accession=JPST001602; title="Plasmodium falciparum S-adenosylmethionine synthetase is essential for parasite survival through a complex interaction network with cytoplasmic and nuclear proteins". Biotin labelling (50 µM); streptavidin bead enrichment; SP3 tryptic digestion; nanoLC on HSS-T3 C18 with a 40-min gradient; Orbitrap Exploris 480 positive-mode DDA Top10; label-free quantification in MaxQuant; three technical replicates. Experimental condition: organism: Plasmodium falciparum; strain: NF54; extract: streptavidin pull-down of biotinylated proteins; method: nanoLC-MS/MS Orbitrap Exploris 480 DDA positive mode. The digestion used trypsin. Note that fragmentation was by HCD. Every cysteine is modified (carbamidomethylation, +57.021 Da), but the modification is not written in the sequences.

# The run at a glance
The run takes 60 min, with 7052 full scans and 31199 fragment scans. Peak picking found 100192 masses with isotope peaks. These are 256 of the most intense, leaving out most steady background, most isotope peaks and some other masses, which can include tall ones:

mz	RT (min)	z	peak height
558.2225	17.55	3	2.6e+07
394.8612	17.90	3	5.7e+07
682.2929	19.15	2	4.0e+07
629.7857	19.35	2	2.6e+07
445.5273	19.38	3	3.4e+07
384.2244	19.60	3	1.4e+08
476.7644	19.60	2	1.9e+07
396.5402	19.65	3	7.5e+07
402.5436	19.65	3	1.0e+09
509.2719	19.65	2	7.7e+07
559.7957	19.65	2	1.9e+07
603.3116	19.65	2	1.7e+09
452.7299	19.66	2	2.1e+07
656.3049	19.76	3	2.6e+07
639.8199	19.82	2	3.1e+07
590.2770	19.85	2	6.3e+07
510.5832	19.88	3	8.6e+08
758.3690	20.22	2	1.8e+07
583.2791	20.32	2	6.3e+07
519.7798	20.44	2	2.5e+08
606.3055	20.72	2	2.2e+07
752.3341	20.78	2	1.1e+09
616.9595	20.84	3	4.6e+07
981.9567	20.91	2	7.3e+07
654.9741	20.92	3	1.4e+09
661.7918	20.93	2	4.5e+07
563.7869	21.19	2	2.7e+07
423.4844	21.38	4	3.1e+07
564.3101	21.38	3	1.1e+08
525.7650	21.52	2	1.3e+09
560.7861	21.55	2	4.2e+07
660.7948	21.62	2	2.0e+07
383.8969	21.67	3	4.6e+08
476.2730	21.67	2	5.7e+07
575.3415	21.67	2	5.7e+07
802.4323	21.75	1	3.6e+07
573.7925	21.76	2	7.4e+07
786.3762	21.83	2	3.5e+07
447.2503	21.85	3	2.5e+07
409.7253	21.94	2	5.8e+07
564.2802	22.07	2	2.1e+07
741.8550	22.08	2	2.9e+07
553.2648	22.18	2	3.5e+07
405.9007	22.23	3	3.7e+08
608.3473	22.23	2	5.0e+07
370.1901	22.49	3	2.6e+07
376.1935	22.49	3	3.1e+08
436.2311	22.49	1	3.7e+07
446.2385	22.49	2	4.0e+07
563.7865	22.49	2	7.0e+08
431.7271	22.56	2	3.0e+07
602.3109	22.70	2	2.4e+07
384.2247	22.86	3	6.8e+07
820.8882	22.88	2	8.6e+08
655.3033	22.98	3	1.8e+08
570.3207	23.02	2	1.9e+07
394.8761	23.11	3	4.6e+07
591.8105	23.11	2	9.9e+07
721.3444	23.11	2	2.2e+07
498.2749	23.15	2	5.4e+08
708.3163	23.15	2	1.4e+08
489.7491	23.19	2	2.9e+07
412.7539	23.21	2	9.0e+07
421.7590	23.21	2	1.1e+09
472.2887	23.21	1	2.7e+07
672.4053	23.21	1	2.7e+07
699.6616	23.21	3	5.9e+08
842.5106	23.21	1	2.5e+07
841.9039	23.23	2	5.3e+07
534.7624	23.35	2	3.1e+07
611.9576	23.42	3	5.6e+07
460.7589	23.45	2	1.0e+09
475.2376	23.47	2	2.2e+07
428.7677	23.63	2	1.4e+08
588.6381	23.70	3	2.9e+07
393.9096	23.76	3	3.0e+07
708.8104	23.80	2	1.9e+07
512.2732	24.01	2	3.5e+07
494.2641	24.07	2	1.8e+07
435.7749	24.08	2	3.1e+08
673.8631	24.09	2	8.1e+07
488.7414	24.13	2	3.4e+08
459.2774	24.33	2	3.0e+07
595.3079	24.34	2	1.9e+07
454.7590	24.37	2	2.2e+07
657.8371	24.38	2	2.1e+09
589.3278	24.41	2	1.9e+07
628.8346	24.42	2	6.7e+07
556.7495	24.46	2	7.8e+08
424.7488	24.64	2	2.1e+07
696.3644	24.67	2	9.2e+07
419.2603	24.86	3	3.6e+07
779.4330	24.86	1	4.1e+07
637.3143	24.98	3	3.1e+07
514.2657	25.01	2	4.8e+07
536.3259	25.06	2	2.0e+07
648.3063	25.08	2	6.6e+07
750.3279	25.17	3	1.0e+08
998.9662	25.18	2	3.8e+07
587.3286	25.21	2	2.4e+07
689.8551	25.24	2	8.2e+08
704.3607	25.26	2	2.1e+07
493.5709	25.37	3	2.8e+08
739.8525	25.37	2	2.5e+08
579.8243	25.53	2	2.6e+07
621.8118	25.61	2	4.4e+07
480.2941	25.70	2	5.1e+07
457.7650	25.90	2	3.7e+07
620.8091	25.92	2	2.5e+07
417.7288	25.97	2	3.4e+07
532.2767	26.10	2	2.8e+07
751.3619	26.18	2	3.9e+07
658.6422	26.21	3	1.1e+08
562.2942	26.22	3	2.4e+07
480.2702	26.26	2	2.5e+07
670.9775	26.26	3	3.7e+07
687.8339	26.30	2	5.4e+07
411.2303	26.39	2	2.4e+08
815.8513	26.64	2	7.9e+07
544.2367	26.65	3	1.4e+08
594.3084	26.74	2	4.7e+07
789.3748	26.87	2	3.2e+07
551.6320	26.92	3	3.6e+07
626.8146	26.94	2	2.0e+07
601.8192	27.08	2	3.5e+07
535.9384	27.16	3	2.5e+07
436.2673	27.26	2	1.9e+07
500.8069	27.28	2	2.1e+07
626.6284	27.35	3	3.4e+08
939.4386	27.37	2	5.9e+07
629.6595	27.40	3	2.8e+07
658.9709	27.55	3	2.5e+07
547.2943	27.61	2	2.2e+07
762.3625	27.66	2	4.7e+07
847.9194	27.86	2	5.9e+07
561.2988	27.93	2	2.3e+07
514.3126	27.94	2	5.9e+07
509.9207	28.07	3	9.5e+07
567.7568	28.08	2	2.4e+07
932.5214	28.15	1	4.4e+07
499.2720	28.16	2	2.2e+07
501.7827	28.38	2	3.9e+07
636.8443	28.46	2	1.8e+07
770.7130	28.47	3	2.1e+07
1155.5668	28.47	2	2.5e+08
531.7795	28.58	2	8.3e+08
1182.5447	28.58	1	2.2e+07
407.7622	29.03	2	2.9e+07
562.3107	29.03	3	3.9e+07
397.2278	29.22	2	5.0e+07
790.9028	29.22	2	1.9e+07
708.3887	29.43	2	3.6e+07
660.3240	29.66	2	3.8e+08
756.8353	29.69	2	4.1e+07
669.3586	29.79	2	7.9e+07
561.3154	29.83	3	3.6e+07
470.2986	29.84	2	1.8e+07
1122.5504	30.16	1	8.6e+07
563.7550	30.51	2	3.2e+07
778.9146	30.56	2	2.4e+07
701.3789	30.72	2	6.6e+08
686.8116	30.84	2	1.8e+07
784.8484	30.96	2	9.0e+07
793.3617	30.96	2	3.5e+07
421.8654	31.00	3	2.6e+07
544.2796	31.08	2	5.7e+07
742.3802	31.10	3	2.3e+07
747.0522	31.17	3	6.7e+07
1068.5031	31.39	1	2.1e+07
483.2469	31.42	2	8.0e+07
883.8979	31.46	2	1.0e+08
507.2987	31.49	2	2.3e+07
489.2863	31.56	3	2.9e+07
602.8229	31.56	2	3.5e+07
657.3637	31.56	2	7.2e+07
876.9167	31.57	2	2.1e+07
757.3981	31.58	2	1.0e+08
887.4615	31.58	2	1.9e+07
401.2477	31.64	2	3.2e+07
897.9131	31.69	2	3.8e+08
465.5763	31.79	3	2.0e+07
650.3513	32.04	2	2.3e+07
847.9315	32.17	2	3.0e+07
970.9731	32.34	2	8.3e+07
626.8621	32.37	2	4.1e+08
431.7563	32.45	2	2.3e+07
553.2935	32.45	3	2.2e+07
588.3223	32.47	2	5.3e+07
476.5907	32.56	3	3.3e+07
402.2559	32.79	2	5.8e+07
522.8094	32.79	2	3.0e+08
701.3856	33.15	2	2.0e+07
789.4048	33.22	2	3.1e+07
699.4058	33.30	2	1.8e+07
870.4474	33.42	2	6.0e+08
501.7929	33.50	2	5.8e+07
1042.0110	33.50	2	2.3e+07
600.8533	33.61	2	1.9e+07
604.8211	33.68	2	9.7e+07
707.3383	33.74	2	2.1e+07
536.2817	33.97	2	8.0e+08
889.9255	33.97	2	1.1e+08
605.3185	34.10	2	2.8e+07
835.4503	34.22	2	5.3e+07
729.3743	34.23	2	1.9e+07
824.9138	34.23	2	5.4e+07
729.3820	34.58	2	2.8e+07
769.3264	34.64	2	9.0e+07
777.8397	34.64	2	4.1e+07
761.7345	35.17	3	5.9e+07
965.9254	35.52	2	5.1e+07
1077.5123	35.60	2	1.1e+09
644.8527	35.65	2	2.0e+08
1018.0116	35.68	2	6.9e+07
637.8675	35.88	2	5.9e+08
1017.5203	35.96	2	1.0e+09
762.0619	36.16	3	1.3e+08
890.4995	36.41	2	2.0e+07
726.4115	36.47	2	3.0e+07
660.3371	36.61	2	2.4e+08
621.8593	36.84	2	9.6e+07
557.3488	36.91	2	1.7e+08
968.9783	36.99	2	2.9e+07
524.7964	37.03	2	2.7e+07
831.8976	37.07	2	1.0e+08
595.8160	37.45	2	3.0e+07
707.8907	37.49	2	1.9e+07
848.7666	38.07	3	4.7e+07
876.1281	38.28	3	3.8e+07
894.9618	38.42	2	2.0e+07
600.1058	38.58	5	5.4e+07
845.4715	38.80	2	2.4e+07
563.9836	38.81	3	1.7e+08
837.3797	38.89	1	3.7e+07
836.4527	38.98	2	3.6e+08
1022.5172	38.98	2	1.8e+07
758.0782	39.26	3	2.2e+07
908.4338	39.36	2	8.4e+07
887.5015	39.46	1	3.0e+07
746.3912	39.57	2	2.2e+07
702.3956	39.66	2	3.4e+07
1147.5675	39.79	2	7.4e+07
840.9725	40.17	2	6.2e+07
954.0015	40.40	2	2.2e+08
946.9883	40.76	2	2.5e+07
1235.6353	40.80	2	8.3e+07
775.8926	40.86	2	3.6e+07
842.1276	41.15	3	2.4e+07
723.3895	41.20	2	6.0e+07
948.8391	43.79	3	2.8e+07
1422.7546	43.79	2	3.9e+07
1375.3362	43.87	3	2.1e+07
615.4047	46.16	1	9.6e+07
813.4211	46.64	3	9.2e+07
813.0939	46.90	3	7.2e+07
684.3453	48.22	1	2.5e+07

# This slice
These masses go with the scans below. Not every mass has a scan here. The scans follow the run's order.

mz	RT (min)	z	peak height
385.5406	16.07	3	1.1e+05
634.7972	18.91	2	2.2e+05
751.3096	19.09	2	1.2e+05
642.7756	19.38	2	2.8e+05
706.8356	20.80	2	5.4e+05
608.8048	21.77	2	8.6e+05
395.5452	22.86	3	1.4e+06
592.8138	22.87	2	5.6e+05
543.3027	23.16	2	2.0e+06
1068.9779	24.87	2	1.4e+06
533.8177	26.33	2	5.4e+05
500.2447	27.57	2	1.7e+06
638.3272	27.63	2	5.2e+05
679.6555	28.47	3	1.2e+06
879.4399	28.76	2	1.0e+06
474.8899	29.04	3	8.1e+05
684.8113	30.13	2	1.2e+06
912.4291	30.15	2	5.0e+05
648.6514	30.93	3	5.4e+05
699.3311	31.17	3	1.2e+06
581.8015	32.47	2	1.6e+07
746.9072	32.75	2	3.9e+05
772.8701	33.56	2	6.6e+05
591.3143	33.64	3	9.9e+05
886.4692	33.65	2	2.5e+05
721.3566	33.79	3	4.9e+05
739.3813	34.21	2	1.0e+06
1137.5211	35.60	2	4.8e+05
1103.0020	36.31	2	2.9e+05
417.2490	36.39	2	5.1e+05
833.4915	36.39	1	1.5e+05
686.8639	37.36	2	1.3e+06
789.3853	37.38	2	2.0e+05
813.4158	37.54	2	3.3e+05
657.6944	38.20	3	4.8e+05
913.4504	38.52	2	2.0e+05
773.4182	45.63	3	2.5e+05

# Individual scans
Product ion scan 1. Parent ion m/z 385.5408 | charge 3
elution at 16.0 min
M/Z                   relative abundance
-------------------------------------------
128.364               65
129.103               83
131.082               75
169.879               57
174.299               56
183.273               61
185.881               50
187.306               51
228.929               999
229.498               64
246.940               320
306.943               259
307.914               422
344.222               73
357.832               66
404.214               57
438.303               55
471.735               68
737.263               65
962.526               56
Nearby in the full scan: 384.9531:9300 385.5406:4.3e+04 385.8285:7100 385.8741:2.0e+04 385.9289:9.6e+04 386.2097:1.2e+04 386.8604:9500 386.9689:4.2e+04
Candidates: unknown

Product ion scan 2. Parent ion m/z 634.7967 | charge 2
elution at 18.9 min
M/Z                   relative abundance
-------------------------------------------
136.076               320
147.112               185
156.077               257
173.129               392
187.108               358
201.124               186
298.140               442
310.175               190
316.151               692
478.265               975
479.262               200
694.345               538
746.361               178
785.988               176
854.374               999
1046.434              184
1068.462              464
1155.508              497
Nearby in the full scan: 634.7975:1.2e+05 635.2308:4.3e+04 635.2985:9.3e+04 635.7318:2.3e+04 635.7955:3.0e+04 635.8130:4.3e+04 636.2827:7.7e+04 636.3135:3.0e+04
Candidates:
* LSDVCSEPAYK, probability 0.99
Fragment assignments: 136.076 is immonium Y; 147.112 is y_1; 173.129 is a_2; 201.124 is b_2; 298.140 is b_3-18; 310.175 is y_2; 316.151 is b_3; 478.265 is y_4; 694.345 is y_6; 854.374 is y_7; 1068.462 is y_9; 1155.508 is y_10

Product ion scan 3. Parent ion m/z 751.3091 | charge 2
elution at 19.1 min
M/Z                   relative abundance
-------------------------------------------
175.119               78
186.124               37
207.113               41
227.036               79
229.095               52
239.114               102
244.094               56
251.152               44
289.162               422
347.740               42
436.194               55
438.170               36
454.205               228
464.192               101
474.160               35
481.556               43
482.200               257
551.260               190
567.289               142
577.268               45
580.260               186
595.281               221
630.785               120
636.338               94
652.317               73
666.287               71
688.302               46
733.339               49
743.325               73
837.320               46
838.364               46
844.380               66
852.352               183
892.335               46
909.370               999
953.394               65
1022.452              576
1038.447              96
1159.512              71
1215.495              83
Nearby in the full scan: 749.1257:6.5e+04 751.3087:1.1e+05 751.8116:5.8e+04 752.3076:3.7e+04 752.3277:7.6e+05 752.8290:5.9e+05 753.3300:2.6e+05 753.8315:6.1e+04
Candidates: none found

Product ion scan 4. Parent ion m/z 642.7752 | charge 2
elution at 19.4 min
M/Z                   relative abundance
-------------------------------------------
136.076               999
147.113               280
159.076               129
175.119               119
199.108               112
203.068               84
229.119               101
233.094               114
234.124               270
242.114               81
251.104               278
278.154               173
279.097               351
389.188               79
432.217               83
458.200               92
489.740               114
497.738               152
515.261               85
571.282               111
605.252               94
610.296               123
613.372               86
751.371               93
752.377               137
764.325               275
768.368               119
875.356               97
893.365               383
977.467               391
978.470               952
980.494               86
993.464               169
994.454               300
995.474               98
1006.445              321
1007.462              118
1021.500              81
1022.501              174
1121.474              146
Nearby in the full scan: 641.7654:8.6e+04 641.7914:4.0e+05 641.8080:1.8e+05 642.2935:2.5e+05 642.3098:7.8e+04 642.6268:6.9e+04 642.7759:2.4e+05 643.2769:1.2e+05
Candidates:
* YDIENNEEMK, probability 0.99
Fragment assignments: 136.076 is immonium Y; 147.113 is y_1; 229.119 is internal DI; 251.104 is a_2; 278.154 is y_2; 279.097 is b_2; 389.188 is y_3-18; 764.325 is y_6; 875.356 is y_7-18; 893.365 is y_7; 1006.445 is y_8; 1121.474 is y_9

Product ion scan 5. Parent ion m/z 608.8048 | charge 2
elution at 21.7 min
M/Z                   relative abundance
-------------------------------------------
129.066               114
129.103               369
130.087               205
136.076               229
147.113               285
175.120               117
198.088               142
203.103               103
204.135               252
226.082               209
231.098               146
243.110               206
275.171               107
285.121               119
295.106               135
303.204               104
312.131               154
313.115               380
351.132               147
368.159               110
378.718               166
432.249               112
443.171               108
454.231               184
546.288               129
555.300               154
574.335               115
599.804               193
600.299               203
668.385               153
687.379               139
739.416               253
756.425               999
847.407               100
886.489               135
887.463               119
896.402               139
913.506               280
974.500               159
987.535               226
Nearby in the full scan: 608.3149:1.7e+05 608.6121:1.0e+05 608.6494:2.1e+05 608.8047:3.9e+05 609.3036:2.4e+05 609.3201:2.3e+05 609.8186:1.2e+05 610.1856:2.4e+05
Candidates:
* QNSMPLNEVGK, probability 0.99
Fragment assignments: 129.103 is y_1-18; 130.087 is y_1-17; 147.113 is y_1; 204.135 is y_2; 226.082 is b_2-17; 243.110 is b_2; 303.204 is y_3; 312.131 is b_3-18; 313.115 is b_3-17; 378.718 is y_7^2; 432.249 is y_4; 443.171 is b_4-18; 454.231 is internal PLNE; 546.288 is y_5; 599.804 is parent-18^2; 600.299 is parent-17^2; 756.425 is y_7; 887.463 is y_8; 896.402 is b_8-18; 974.500 is y_9

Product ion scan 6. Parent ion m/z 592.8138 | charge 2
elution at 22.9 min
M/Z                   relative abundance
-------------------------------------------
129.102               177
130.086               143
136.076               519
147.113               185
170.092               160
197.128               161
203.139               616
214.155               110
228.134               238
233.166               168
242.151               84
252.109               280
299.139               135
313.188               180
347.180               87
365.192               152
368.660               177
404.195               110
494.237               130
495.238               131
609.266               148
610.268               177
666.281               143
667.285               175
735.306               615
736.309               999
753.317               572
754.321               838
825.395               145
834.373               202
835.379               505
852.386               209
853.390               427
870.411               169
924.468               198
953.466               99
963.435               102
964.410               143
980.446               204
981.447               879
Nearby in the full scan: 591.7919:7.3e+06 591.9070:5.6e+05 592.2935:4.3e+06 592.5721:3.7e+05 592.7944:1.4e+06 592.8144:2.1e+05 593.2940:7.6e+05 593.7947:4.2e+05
Candidates:
* IFYEDELKK, probability 0.90
Fragment assignments: 129.102 is y_1-18; 130.086 is y_1-17; 136.076 is immonium Y; 147.113 is y_1; 233.166 is a_2; 924.468 is y_7

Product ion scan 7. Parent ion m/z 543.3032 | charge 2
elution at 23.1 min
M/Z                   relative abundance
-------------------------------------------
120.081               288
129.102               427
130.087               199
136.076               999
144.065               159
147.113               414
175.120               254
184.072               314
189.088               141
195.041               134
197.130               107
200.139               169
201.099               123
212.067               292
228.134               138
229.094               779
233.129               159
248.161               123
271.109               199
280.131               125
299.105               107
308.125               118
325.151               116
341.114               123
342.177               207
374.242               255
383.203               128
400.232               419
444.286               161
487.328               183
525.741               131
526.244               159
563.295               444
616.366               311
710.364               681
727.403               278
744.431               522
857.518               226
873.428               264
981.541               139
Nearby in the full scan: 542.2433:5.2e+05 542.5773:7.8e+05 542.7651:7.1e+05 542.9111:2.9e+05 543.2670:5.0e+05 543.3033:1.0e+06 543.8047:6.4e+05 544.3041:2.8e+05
Candidates:
* NNIQELNIK, probability 0.99
Fragment assignments: 129.102 is y_1-18; 130.087 is y_1-17; 147.113 is y_1; 201.099 is a_2; 212.067 is b_2-17; 229.094 is b_2; 325.151 is b_3-17; 342.177 is b_3; 374.242 is y_3; 487.328 is y_4; 616.366 is y_5; 727.403 is y_6-17; 744.431 is y_6; 857.518 is y_7
Further peaks fit a co-eluting peptide: NPYFYPQR (2+), giving 175.120 is y_1; 400.232 is y_3; 563.295 is y_4; 710.364 is y_5; 873.428 is y_6

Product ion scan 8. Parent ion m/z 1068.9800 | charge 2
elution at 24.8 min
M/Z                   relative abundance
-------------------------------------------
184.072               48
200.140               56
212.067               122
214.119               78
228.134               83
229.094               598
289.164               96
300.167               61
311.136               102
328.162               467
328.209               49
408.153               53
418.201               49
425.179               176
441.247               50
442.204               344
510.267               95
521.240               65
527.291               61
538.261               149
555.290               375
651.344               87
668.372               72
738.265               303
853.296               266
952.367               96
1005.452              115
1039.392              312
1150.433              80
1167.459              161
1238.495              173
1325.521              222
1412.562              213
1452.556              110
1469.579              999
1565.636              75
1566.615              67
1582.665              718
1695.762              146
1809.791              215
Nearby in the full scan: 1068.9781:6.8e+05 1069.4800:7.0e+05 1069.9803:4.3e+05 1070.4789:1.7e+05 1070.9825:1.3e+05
Candidates:
* NNVNILGSSAQSVDCCENR, probability 0.99
Fragment assignments: 200.140 is internal NI-28; 212.067 is b_2-17; 214.119 is internal NV; 228.134 is internal NI; 229.094 is b_2; 289.164 is y_2; 300.167 is a_3; 311.136 is b_3-17; 328.162 is b_3; 418.201 is y_3; 425.179 is b_4-17; 441.247 is internal NVNI; 442.204 is b_4; 527.291 is a_5; 538.261 is b_5-17; 555.290 is b_5; 651.344 is b_6-17; 668.372 is b_6; 738.265 is y_5; 853.296 is y_6; 952.367 is y_7; 1039.392 is y_8; 1150.433 is y_9-17; 1167.459 is y_9; 1238.495 is y_10; 1325.521 is y_11; 1412.562 is y_12; 1452.556 is y_13-17; 1469.579 is y_13; 1565.636 is y_14-17; 1582.665 is y_14; 1695.762 is y_15; 1809.791 is y_16

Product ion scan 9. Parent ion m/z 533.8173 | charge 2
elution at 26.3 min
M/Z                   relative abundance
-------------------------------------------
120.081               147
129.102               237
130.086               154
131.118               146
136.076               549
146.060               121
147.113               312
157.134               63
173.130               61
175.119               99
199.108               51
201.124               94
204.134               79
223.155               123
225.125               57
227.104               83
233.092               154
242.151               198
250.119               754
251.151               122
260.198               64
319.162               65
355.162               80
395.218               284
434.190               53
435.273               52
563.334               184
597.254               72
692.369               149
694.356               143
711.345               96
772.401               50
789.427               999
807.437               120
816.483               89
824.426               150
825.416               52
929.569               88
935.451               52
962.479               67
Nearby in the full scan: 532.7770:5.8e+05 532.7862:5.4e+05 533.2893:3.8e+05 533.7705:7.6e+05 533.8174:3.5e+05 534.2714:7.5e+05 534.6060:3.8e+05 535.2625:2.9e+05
Candidates:
* HLNSLELIK, probability 0.99
Fragment assignments: 129.102 is y_1-18; 130.086 is y_1-17; 147.113 is y_1; 223.155 is a_2; 251.151 is b_2; 260.198 is y_2; 395.218 is b_7-18^2; 694.356 is b_6; 789.427 is b_7-18; 807.437 is b_7; 816.483 is y_7; 929.569 is y_8

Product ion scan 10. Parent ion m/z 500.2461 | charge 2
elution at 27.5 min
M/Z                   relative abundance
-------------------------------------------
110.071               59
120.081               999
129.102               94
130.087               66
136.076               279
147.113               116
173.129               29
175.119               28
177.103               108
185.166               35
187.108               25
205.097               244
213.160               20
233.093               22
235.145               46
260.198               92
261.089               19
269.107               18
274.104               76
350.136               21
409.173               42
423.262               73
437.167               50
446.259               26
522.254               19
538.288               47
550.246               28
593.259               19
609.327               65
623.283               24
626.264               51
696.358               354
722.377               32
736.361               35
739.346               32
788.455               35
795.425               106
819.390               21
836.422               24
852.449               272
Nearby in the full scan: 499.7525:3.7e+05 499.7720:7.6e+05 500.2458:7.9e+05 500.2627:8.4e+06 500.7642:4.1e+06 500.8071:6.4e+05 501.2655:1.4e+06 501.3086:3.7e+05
Candidates:
* YNFEDALK, probability 0.99
Fragment assignments: 120.081 is immonium F; 129.102 is y_1-18; 130.087 is y_1-17; 136.076 is immonium Y; 147.113 is y_1; 260.198 is y_2; 261.089 is b_2-17; 446.259 is y_4; 722.377 is y_6; 819.390 is y_7-17; 836.422 is y_7

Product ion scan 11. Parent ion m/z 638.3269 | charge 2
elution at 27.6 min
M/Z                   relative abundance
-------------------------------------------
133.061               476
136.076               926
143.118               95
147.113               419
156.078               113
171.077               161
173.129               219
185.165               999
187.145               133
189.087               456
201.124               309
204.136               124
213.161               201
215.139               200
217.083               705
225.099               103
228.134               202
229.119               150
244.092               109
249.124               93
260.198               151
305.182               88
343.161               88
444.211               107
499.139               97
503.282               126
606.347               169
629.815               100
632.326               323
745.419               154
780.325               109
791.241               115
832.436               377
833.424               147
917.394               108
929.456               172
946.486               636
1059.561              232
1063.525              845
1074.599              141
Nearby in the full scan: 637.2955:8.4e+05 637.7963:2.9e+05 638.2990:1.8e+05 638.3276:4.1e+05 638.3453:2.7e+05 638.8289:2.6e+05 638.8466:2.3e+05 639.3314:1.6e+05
Candidates:
* SEINSIENELK, probability 0.99
Fragment assignments: 147.113 is y_1; 189.087 is a_2; 217.083 is b_2; 260.198 is y_2; 444.211 is b_4; 503.282 is y_4; 629.815 is parent-17^2; 632.326 is y_5; 745.419 is y_6; 832.436 is y_7; 929.456 is y_8-17; 946.486 is y_8; 1059.561 is y_9

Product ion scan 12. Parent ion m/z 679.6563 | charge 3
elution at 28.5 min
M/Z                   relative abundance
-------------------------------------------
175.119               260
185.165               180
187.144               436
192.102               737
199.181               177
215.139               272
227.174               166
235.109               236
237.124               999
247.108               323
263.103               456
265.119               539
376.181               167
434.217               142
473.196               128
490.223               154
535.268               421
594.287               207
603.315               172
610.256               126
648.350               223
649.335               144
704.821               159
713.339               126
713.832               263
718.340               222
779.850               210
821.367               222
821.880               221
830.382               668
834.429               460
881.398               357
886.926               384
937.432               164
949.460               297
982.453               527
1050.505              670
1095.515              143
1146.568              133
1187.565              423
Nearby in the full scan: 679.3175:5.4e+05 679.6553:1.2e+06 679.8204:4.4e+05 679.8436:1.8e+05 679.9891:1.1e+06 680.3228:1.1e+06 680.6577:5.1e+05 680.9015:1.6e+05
Candidates:
* YTITDQQHTDWITCVR, probability 0.99
Fragment assignments: 175.119 is y_1; 187.144 is internal TI-28; 215.139 is internal TI; 237.124 is a_2; 247.108 is b_2-18; 265.119 is b_2; 434.217 is y_3; 535.268 is y_4; 594.287 is b_5; 648.350 is y_5; 713.339 is y_11-18^2; 713.832 is y_11-17^2; 779.850 is y_12^2; 821.367 is y_13-18^2; 821.880 is y_13-17^2; 830.382 is y_13^2; 834.429 is y_6; 886.926 is y_14^2; 949.460 is y_7; 1050.505 is y_8; 1187.565 is y_9

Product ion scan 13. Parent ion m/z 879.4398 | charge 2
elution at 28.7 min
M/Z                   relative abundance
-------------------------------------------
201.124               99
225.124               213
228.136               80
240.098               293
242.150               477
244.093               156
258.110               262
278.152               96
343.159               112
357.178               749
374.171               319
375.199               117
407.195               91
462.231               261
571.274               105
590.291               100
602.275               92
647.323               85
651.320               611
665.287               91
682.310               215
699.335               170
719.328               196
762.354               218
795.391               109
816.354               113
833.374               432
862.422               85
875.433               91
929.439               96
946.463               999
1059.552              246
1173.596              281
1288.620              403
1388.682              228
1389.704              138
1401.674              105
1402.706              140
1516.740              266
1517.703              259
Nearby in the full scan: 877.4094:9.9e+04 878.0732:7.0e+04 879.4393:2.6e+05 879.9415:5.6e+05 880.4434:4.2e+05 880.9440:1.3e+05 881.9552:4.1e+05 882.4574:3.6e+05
Candidates:
* LQDIDNILNEQSNNK, probability 0.99
Fragment assignments: 225.124 is b_2-17; 228.136 is internal NI; 240.098 is internal EQ-18; 242.150 is b_2; 244.093 is internal QD; 258.110 is internal EQ; 357.178 is b_3; 375.199 is y_3; 462.231 is y_4; 590.291 is y_5; 682.310 is b_6-17; 699.335 is b_6; 719.328 is y_6; 795.391 is b_7-17; 816.354 is y_7-17; 833.374 is y_7; 929.439 is y_8-17; 946.463 is y_8; 1059.552 is y_9; 1173.596 is y_10; 1288.620 is y_11; 1401.674 is y_12; 1516.740 is y_13

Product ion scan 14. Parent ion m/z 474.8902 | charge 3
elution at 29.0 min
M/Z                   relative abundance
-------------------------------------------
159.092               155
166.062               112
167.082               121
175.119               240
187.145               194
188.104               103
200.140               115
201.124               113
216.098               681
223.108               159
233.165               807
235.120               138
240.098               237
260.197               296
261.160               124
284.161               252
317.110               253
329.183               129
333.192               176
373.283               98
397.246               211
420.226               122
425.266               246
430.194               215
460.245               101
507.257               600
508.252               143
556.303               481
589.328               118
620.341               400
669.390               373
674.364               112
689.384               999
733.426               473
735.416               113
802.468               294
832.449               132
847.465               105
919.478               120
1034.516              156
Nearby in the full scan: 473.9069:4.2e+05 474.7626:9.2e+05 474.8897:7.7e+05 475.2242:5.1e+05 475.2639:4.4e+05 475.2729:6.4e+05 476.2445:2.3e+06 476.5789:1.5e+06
Candidates:
* EQMDSYLMHLR, probability 0.99
Fragment assignments: 175.119 is y_1; 240.098 is b_2-18; 425.266 is y_3; 460.245 is y_7^2; 556.303 is y_4; 669.390 is y_5; 832.449 is y_6; 919.478 is y_7; 1034.516 is y_8
Further peaks fit a co-eluting peptide: TNLLSSWK (2+), giving 216.098 is b_2; 329.183 is b_3; 333.192 is y_2; 420.226 is y_3; 507.257 is y_4; 620.341 is y_5; 733.426 is y_6; 847.465 is y_7

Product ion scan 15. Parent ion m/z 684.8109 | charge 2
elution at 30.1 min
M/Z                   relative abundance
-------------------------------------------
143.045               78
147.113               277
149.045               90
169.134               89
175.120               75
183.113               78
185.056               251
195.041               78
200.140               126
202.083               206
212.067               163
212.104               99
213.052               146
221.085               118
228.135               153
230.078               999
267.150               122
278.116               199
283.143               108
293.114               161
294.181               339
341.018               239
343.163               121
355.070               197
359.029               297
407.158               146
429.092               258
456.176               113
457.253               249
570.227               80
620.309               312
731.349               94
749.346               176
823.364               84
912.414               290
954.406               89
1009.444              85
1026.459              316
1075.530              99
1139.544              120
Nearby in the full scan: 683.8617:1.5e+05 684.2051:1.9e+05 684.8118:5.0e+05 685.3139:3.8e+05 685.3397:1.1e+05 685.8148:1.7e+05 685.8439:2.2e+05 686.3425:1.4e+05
Candidates:
* DNLNYEYYFK, probability 0.99
Fragment assignments: 147.113 is y_1; 200.140 is internal NL-28; 202.083 is a_2; 212.067 is b_2-18; 213.052 is b_2-17; 228.135 is internal NL; 230.078 is b_2; 278.116 is internal NY; 293.114 is internal YE; 294.181 is y_2; 343.163 is b_3; 407.158 is internal NYE; 456.176 is internal YEY; 620.309 is y_4; 731.349 is y_5-18; 749.346 is y_5; 912.414 is y_6; 1009.444 is y_7-17; 1026.459 is y_7; 1139.544 is y_8

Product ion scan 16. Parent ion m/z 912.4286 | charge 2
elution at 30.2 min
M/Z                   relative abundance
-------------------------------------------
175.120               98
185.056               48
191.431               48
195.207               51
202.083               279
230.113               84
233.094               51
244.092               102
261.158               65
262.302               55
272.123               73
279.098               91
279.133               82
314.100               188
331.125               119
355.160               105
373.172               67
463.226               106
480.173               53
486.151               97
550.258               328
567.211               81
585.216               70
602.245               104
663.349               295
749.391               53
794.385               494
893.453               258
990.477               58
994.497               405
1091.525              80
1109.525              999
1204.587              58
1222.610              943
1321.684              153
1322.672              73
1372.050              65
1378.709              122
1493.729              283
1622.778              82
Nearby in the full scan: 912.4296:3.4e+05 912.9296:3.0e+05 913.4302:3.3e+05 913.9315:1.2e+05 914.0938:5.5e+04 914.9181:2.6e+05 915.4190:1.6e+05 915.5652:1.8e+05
Candidates:
* SNEN[Deamidated]GVIDTVMLSSNSR, probability 0.99
Fragment assignments: 175.120 is y_1; 185.056 is b_2-17; 202.083 is b_2; 244.092 is internal NE; 272.123 is internal N[Deamidated]GV; 314.100 is b_3-17; 331.125 is b_3; 463.226 is y_4; 486.151 is b_5-17; 550.258 is y_5; 585.216 is b_6-17; 602.245 is b_6; 663.349 is y_6; 794.385 is y_7; 893.453 is y_8; 994.497 is y_9; 1091.525 is y_10-18; 1109.525 is y_10; 1204.587 is y_11-18; 1222.610 is y_11; 1321.684 is y_12; 1378.709 is y_13; 1493.729 is y_14; 1622.778 is y_15

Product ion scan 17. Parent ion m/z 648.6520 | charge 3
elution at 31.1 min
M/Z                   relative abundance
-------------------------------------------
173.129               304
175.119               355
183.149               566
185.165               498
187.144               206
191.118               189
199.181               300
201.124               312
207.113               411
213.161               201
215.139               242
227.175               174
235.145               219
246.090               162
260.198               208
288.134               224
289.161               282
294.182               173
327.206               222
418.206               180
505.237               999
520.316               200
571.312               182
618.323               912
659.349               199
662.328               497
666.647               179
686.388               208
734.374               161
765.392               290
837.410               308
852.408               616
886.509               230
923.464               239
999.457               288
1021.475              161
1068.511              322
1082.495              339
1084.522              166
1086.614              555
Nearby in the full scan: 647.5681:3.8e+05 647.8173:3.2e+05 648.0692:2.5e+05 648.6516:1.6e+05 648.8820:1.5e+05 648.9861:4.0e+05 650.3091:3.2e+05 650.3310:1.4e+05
Candidates:
* DKVDLYEGTASFLSENR, probability 0.99
Fragment assignments: 175.119 is y_1; 289.161 is y_2; 418.206 is y_3; 505.237 is y_4; 571.312 is b_5; 618.323 is y_5; 734.374 is b_6; 765.392 is y_6; 923.464 is y_8

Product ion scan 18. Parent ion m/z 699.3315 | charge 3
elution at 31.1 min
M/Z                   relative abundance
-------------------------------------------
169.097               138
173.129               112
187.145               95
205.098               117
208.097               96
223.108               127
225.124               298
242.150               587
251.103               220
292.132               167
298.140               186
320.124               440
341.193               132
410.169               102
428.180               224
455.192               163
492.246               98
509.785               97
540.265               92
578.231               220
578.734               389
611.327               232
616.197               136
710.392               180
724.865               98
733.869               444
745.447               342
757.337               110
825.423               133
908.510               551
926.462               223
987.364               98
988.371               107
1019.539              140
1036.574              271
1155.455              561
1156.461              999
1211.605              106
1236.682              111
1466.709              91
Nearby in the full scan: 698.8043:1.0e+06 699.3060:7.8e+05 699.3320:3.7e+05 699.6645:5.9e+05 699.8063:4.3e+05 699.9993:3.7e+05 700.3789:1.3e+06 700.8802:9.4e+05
Candidates:
* FGDYFPGTGDITDVGVNHGK, probability 0.90
Fragment assignments: 205.098 is b_2; 292.132 is a_3; 320.124 is b_3; 341.193 is y_3; 428.180 is internal PGTGD; 611.327 is y_6; 710.392 is y_7; 724.865 is y_15-18^2; 733.869 is y_15^2; 825.423 is y_8; 926.462 is y_9; 1211.605 is y_12

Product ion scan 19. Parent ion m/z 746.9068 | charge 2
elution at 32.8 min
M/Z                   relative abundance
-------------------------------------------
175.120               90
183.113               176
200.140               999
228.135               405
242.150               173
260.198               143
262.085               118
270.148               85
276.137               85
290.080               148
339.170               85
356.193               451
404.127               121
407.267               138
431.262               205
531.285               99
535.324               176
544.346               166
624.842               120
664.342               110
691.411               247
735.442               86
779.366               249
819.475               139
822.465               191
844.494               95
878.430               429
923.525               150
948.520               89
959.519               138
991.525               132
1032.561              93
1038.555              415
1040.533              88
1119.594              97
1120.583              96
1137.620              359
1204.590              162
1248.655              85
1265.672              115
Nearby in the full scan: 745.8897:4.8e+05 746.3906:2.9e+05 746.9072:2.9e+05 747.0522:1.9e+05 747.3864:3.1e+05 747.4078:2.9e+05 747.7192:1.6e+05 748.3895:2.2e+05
Candidates:
* NLQVDTSSIQFIK, probability 0.99
Fragment assignments: 200.140 is a_2; 228.135 is b_2; 242.150 is internal LQ; 260.198 is y_2; 276.137 is internal QF; 339.170 is b_3-17; 356.193 is b_3; 407.267 is y_3; 535.324 is y_4; 735.442 is y_6; 923.525 is y_8; 1038.555 is y_9; 1120.583 is y_10-17; 1137.620 is y_10; 1248.655 is y_11-17; 1265.672 is y_11

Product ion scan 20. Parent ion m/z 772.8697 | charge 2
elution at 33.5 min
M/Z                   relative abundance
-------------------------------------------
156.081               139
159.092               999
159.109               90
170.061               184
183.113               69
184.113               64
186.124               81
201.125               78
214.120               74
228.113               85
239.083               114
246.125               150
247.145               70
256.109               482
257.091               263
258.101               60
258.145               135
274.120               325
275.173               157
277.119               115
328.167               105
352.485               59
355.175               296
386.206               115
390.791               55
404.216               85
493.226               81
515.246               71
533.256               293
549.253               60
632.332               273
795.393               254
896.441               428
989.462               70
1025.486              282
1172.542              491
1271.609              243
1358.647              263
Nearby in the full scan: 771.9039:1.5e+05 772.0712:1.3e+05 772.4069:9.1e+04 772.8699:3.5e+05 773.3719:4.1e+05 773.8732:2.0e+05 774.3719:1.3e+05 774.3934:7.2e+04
Candidates:
* WSVFETYVEEQK, probability 0.99
Fragment assignments: 159.092 is immonium W; 246.125 is a_2; 247.145 is internal VF; 256.109 is b_2-18; 258.145 is y_2-17; 274.120 is b_2; 275.173 is y_2; 277.119 is internal FE; 355.175 is b_3-18; 386.206 is y_3-18; 404.216 is y_3; 515.246 is y_4-18; 533.256 is y_4; 632.332 is y_5; 795.393 is y_6; 896.441 is y_7; 1025.486 is y_8; 1172.542 is y_9; 1271.609 is y_10; 1358.647 is y_11

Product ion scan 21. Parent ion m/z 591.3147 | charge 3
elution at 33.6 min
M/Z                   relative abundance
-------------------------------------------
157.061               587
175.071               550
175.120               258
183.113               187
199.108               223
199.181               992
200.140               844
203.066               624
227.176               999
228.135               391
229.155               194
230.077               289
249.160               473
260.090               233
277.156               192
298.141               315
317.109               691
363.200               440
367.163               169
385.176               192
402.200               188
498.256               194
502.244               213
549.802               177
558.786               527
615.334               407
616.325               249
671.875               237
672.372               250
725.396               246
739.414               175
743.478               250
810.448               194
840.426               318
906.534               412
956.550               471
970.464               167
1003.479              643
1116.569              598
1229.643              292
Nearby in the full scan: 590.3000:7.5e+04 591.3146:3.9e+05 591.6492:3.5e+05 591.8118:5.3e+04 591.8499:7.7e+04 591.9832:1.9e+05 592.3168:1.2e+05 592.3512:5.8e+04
Candidates:
* SDNIILLYDHDLNVK, probability 0.99
Fragment assignments: 175.071 is a_2; 203.066 is b_2; 229.155 is y_2-17; 317.109 is b_3; 363.200 is y_6^2; 502.244 is y_8^2; 558.786 is y_9^2; 615.334 is y_10^2; 671.875 is y_11^2; 672.372 is y_11^2 13C; 725.396 is y_6; 840.426 is y_7; 1003.479 is y_8; 1116.569 is y_9; 1229.643 is y_10

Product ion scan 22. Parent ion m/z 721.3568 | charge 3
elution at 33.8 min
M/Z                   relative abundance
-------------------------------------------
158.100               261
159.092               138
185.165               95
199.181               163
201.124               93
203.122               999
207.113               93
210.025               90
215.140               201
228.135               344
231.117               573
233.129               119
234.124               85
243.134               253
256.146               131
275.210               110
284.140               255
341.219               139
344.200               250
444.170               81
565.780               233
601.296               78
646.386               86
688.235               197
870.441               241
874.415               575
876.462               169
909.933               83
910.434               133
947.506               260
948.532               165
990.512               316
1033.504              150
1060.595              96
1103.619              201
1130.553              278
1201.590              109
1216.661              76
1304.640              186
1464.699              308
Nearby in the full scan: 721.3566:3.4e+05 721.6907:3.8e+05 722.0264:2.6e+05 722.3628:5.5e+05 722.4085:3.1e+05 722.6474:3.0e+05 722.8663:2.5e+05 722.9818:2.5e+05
Candidates:
* MVLAPWCEDIATEEEIKK, probability 0.99
Fragment assignments: 159.092 is immonium W; 203.122 is a_2; 215.140 is internal EI-28; 231.117 is b_2; 243.134 is internal EI; 256.146 is internal PW-28; 275.210 is y_2; 284.140 is internal PW; 344.200 is b_3; 444.170 is internal PWC; 646.386 is y_5; 874.415 is y_14^2; 876.462 is y_7; 909.933 is y_15^2; 910.434 is y_15^2 13C; 947.506 is y_8; 1060.595 is y_9; 1304.640 is y_11; 1464.699 is y_12

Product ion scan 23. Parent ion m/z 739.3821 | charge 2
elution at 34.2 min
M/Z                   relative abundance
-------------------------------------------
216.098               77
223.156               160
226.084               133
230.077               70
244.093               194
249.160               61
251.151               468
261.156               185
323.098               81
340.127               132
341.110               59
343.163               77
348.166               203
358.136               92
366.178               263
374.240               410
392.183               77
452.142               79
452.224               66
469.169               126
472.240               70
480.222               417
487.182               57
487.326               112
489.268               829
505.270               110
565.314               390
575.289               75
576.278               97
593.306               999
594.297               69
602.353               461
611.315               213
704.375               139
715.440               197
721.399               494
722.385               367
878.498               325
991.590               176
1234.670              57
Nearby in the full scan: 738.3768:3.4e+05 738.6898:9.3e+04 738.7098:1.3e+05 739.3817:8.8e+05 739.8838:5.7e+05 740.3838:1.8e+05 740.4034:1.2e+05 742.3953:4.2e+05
Candidates:
* ENNELYIDILNK, probability 0.99
Fragment assignments: 216.098 is a_2; 226.084 is b_2-18; 244.093 is b_2; 261.156 is y_2; 340.127 is b_3-18; 341.110 is b_3-17; 358.136 is b_3; 374.240 is y_3; 392.183 is internal YID; 469.169 is b_4-18; 487.182 is b_4; 487.326 is y_4; 505.270 is internal LYID; 602.353 is y_5; 715.440 is y_6; 878.498 is y_7; 991.590 is y_8; 1234.670 is y_10

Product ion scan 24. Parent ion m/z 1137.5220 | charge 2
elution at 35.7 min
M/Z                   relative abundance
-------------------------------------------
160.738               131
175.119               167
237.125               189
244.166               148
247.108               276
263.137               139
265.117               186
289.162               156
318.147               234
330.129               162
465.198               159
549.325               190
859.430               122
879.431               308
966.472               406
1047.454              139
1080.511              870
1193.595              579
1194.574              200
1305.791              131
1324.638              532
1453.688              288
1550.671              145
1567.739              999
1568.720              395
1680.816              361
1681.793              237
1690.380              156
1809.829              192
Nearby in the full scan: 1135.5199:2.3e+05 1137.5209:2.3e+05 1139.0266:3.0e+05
Candidates:
* YTAEEINEMINSSNEFINR, probability 0.99
Fragment assignments: 175.119 is y_1; 237.125 is a_2; 247.108 is b_2-18; 265.117 is b_2; 289.162 is y_2; 318.147 is b_3-18; 330.129 is internal AEE; 465.198 is b_4; 549.325 is y_4; 879.431 is y_7; 966.472 is y_8; 1080.511 is y_9; 1193.595 is y_10; 1324.638 is y_11; 1453.688 is y_12; 1550.671 is y_13-17; 1567.739 is y_13; 1680.816 is y_14; 1809.829 is y_15

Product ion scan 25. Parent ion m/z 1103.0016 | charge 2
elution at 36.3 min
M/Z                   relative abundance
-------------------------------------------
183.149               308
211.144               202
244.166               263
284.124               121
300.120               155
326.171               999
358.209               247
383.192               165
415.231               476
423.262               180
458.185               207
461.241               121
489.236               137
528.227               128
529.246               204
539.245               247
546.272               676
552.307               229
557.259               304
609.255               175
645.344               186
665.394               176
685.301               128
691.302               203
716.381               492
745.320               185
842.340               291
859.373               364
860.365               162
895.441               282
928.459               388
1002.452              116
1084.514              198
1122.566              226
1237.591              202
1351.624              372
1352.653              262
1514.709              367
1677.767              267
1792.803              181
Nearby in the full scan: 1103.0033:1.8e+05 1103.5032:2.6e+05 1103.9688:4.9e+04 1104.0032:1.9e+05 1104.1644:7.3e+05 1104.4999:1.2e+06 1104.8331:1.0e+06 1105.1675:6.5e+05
Candidates:
* SDPLDYYNDNIDDIEYLK, probability 0.99
Fragment assignments: 300.120 is b_3; 326.171 is internal DPL; 423.262 is y_3; 489.236 is internal PLDY; 528.227 is b_5; 552.307 is y_4; 665.394 is y_5; 691.302 is b_6; 895.441 is y_7; 1122.566 is y_9; 1237.591 is y_10; 1351.624 is y_11; 1514.709 is y_12; 1677.767 is y_13; 1792.803 is y_14

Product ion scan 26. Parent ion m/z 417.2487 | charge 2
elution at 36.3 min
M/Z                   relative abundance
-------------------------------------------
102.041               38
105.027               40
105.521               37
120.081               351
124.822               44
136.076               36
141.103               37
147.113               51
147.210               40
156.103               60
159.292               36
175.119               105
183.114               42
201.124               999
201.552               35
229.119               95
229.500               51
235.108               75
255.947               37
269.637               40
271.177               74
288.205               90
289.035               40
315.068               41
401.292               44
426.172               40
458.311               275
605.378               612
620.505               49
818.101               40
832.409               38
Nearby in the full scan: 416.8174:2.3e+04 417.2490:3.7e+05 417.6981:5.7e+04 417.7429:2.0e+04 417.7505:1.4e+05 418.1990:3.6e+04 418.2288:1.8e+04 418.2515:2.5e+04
Candidates:
* DIFGIIR, probability 0.99
Fragment assignments: 120.081 is immonium F; 175.119 is y_1; 201.124 is a_2; 229.119 is b_2; 271.177 is y_2-17; 288.205 is y_2; 401.292 is y_3; 458.311 is y_4; 605.378 is y_5

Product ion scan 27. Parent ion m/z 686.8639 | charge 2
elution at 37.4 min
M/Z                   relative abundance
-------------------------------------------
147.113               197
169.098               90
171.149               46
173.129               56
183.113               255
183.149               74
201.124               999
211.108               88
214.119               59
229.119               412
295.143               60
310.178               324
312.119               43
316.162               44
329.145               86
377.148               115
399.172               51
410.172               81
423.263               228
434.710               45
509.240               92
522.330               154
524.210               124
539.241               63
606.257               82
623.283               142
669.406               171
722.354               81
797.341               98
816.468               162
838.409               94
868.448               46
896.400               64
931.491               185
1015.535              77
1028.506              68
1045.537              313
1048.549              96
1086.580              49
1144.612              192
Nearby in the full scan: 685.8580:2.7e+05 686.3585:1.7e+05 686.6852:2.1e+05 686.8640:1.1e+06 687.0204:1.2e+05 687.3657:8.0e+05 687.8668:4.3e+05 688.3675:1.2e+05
Candidates:
* EVVNDFFVIYK, probability 0.99
Fragment assignments: 147.113 is y_1; 201.124 is a_2; 211.108 is b_2-18; 214.119 is internal VN; 229.119 is b_2; 295.143 is internal FF; 310.178 is y_2; 329.145 is internal VND; 377.148 is internal NDF; 410.172 is internal DFF; 423.263 is y_3; 509.240 is internal DFFV; 522.330 is y_4; 539.241 is b_5-18; 669.406 is y_5; 816.468 is y_6; 931.491 is y_7; 1028.506 is y_8-17; 1045.537 is y_8; 1144.612 is y_9

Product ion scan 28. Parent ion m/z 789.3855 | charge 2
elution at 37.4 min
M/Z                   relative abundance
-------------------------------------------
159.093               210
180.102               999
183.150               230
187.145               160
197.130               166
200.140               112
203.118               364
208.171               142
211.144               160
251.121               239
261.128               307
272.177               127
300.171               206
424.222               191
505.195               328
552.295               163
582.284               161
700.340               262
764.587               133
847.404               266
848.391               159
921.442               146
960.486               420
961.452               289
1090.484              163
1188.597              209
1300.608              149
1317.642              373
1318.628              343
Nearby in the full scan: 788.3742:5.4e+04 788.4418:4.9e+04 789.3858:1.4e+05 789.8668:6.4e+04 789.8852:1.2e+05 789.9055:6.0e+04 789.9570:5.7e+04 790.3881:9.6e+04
Candidates:
* IM[Oxidation]EDILFFENYK, probability 0.99
Fragment assignments: 197.130 is b_2-64; 261.128 is b_2; 424.222 is y_3; 505.195 is b_4; 700.340 is y_5; 847.404 is y_6; 960.486 is y_7; 1188.597 is y_9; 1300.608 is y_10-17; 1317.642 is y_10

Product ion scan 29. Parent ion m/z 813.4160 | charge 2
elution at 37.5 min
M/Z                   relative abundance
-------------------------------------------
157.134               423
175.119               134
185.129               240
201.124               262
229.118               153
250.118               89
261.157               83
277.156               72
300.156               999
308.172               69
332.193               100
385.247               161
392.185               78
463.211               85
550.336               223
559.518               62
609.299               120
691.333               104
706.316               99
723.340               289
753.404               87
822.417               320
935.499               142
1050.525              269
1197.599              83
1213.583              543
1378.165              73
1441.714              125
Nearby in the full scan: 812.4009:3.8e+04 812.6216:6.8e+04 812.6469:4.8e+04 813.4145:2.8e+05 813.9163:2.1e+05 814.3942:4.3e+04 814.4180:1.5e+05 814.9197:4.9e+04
Candidates:
* ALDIYDIVNNYANK, probability 0.99
Fragment assignments: 157.134 is a_2; 185.129 is b_2; 201.124 is internal LD-28; 229.118 is internal LD; 261.157 is y_2; 277.156 is internal IY; 300.156 is b_3; 332.193 is y_3; 392.185 is internal DIY; 609.299 is y_5; 691.333 is b_6; 706.316 is y_6-17; 723.340 is y_6; 822.417 is y_7; 935.499 is y_8; 1050.525 is y_9; 1213.583 is y_10; 1441.714 is y_12

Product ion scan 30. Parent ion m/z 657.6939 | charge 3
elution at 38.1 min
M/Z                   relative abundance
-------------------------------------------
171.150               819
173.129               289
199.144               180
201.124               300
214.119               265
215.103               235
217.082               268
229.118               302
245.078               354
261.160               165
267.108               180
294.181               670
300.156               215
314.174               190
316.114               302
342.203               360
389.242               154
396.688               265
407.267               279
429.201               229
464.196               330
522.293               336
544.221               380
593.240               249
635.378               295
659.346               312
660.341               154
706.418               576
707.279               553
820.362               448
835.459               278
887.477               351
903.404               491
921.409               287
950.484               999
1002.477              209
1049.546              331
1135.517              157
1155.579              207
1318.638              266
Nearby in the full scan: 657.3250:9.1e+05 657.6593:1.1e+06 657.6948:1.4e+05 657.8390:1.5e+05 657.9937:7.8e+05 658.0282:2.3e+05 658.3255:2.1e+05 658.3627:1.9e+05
Candidates:
* VVDLLIYHMDNVGIIEK, probability 0.75
Fragment assignments: 171.150 is a_2; 199.144 is b_2; 314.174 is b_3; 389.242 is y_3; 887.477 is y_8; 1155.579 is y_10; 1318.638 is y_11

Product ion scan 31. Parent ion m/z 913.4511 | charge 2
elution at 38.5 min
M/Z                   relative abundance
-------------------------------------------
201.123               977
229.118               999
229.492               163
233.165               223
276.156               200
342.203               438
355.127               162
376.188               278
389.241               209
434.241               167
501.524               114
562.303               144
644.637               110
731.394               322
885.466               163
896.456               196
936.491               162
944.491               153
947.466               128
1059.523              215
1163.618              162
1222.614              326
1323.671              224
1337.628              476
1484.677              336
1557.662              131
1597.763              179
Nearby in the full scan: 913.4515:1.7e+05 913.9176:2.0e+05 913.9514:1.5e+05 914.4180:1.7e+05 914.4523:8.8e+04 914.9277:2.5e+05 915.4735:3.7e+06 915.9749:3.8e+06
Candidates:
* DILFDYDNVNDIIEK, probability 0.99
Fragment assignments: 201.123 is a_2; 229.118 is b_2; 276.156 is y_2; 342.203 is b_3; 376.188 is internal LFD; 389.241 is y_3; 731.394 is y_6; 944.491 is y_8; 1059.523 is y_9; 1222.614 is y_10; 1337.628 is y_11; 1484.677 is y_12; 1597.763 is y_13

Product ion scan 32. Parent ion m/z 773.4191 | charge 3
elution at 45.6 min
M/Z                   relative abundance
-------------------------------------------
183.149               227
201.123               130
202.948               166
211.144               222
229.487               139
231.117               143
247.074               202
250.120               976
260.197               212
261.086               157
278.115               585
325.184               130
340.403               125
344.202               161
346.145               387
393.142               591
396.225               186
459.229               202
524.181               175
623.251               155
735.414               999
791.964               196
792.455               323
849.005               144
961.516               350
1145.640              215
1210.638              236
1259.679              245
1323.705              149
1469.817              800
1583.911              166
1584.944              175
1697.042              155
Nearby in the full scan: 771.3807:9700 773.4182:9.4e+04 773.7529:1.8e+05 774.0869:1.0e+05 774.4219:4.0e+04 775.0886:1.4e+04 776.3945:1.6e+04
Candidates:
* NYDMVILPINALSELKEDIK, probability 0.99
Fragment assignments: 183.149 is internal LP-28; 201.123 is internal LS; 211.144 is internal LP; 231.117 is internal MV; 247.074 is internal DM; 250.120 is a_2; 260.197 is y_2; 261.086 is b_2-17; 278.115 is b_2; 325.184 is internal PIN; 344.202 is internal MVI; 346.145 is internal DMV; 393.142 is b_3; 396.225 is internal PINA; 459.229 is internal DMVI; 524.181 is b_4; 623.251 is b_5; 735.414 is y_13^2; 791.964 is y_14^2; 961.516 is y_8; 1145.640 is y_10; 1259.679 is y_11; 1469.817 is y_13

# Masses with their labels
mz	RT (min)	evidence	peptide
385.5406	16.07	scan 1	not assigned
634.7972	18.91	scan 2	LSDVCSEPAYK
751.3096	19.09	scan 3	not assigned
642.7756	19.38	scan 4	YDIENNEEMK
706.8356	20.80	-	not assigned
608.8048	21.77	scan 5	QNSMPLNEVGK
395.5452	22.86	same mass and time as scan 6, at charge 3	IFYEDELKK
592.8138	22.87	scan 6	IFYEDELKK
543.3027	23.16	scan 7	NNIQELNIK
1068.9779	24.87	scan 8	NNVNILGSSAQSVDCCENR
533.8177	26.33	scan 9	HLNSLELIK
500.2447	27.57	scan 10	YNFEDALK
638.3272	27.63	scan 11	SEINSIENELK
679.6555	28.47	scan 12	YTITDQQHTDWITCVR
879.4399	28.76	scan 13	LQDIDNILNEQSNNK
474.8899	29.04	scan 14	EQMDSYLMHLR
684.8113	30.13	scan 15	DNLNYEYYFK
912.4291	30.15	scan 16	SNEN[Deamidated]GVIDTVMLSSNSR
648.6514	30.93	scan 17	DKVDLYEGTASFLSENR
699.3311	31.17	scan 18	FGDYFPGTGDITDVGVNHGK
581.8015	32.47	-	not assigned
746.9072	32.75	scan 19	NLQVDTSSIQFIK
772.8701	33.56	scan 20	WSVFETYVEEQK
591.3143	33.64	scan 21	SDNIILLYDHDLNVK
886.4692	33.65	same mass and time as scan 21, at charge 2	SDNIILLYDHDLNVK
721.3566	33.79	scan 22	MVLAPWCEDIATEEEIKK
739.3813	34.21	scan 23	ENNELYIDILNK
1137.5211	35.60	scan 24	YTAEEINEMINSSNEFINR
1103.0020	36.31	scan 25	SDPLDYYNDNIDDIEYLK
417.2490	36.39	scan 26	DIFGIIR
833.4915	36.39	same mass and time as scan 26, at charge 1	DIFGIIR
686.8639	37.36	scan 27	EVVNDFFVIYK
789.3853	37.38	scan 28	IM[Oxidation]EDILFFENYK
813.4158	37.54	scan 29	ALDIYDIVNNYANK
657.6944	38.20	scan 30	VVDLLIYHMDNVGIIEK (uncertain)
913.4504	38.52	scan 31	DILFDYDNVNDIIEK
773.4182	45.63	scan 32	NYDMVILPINALSELKEDIK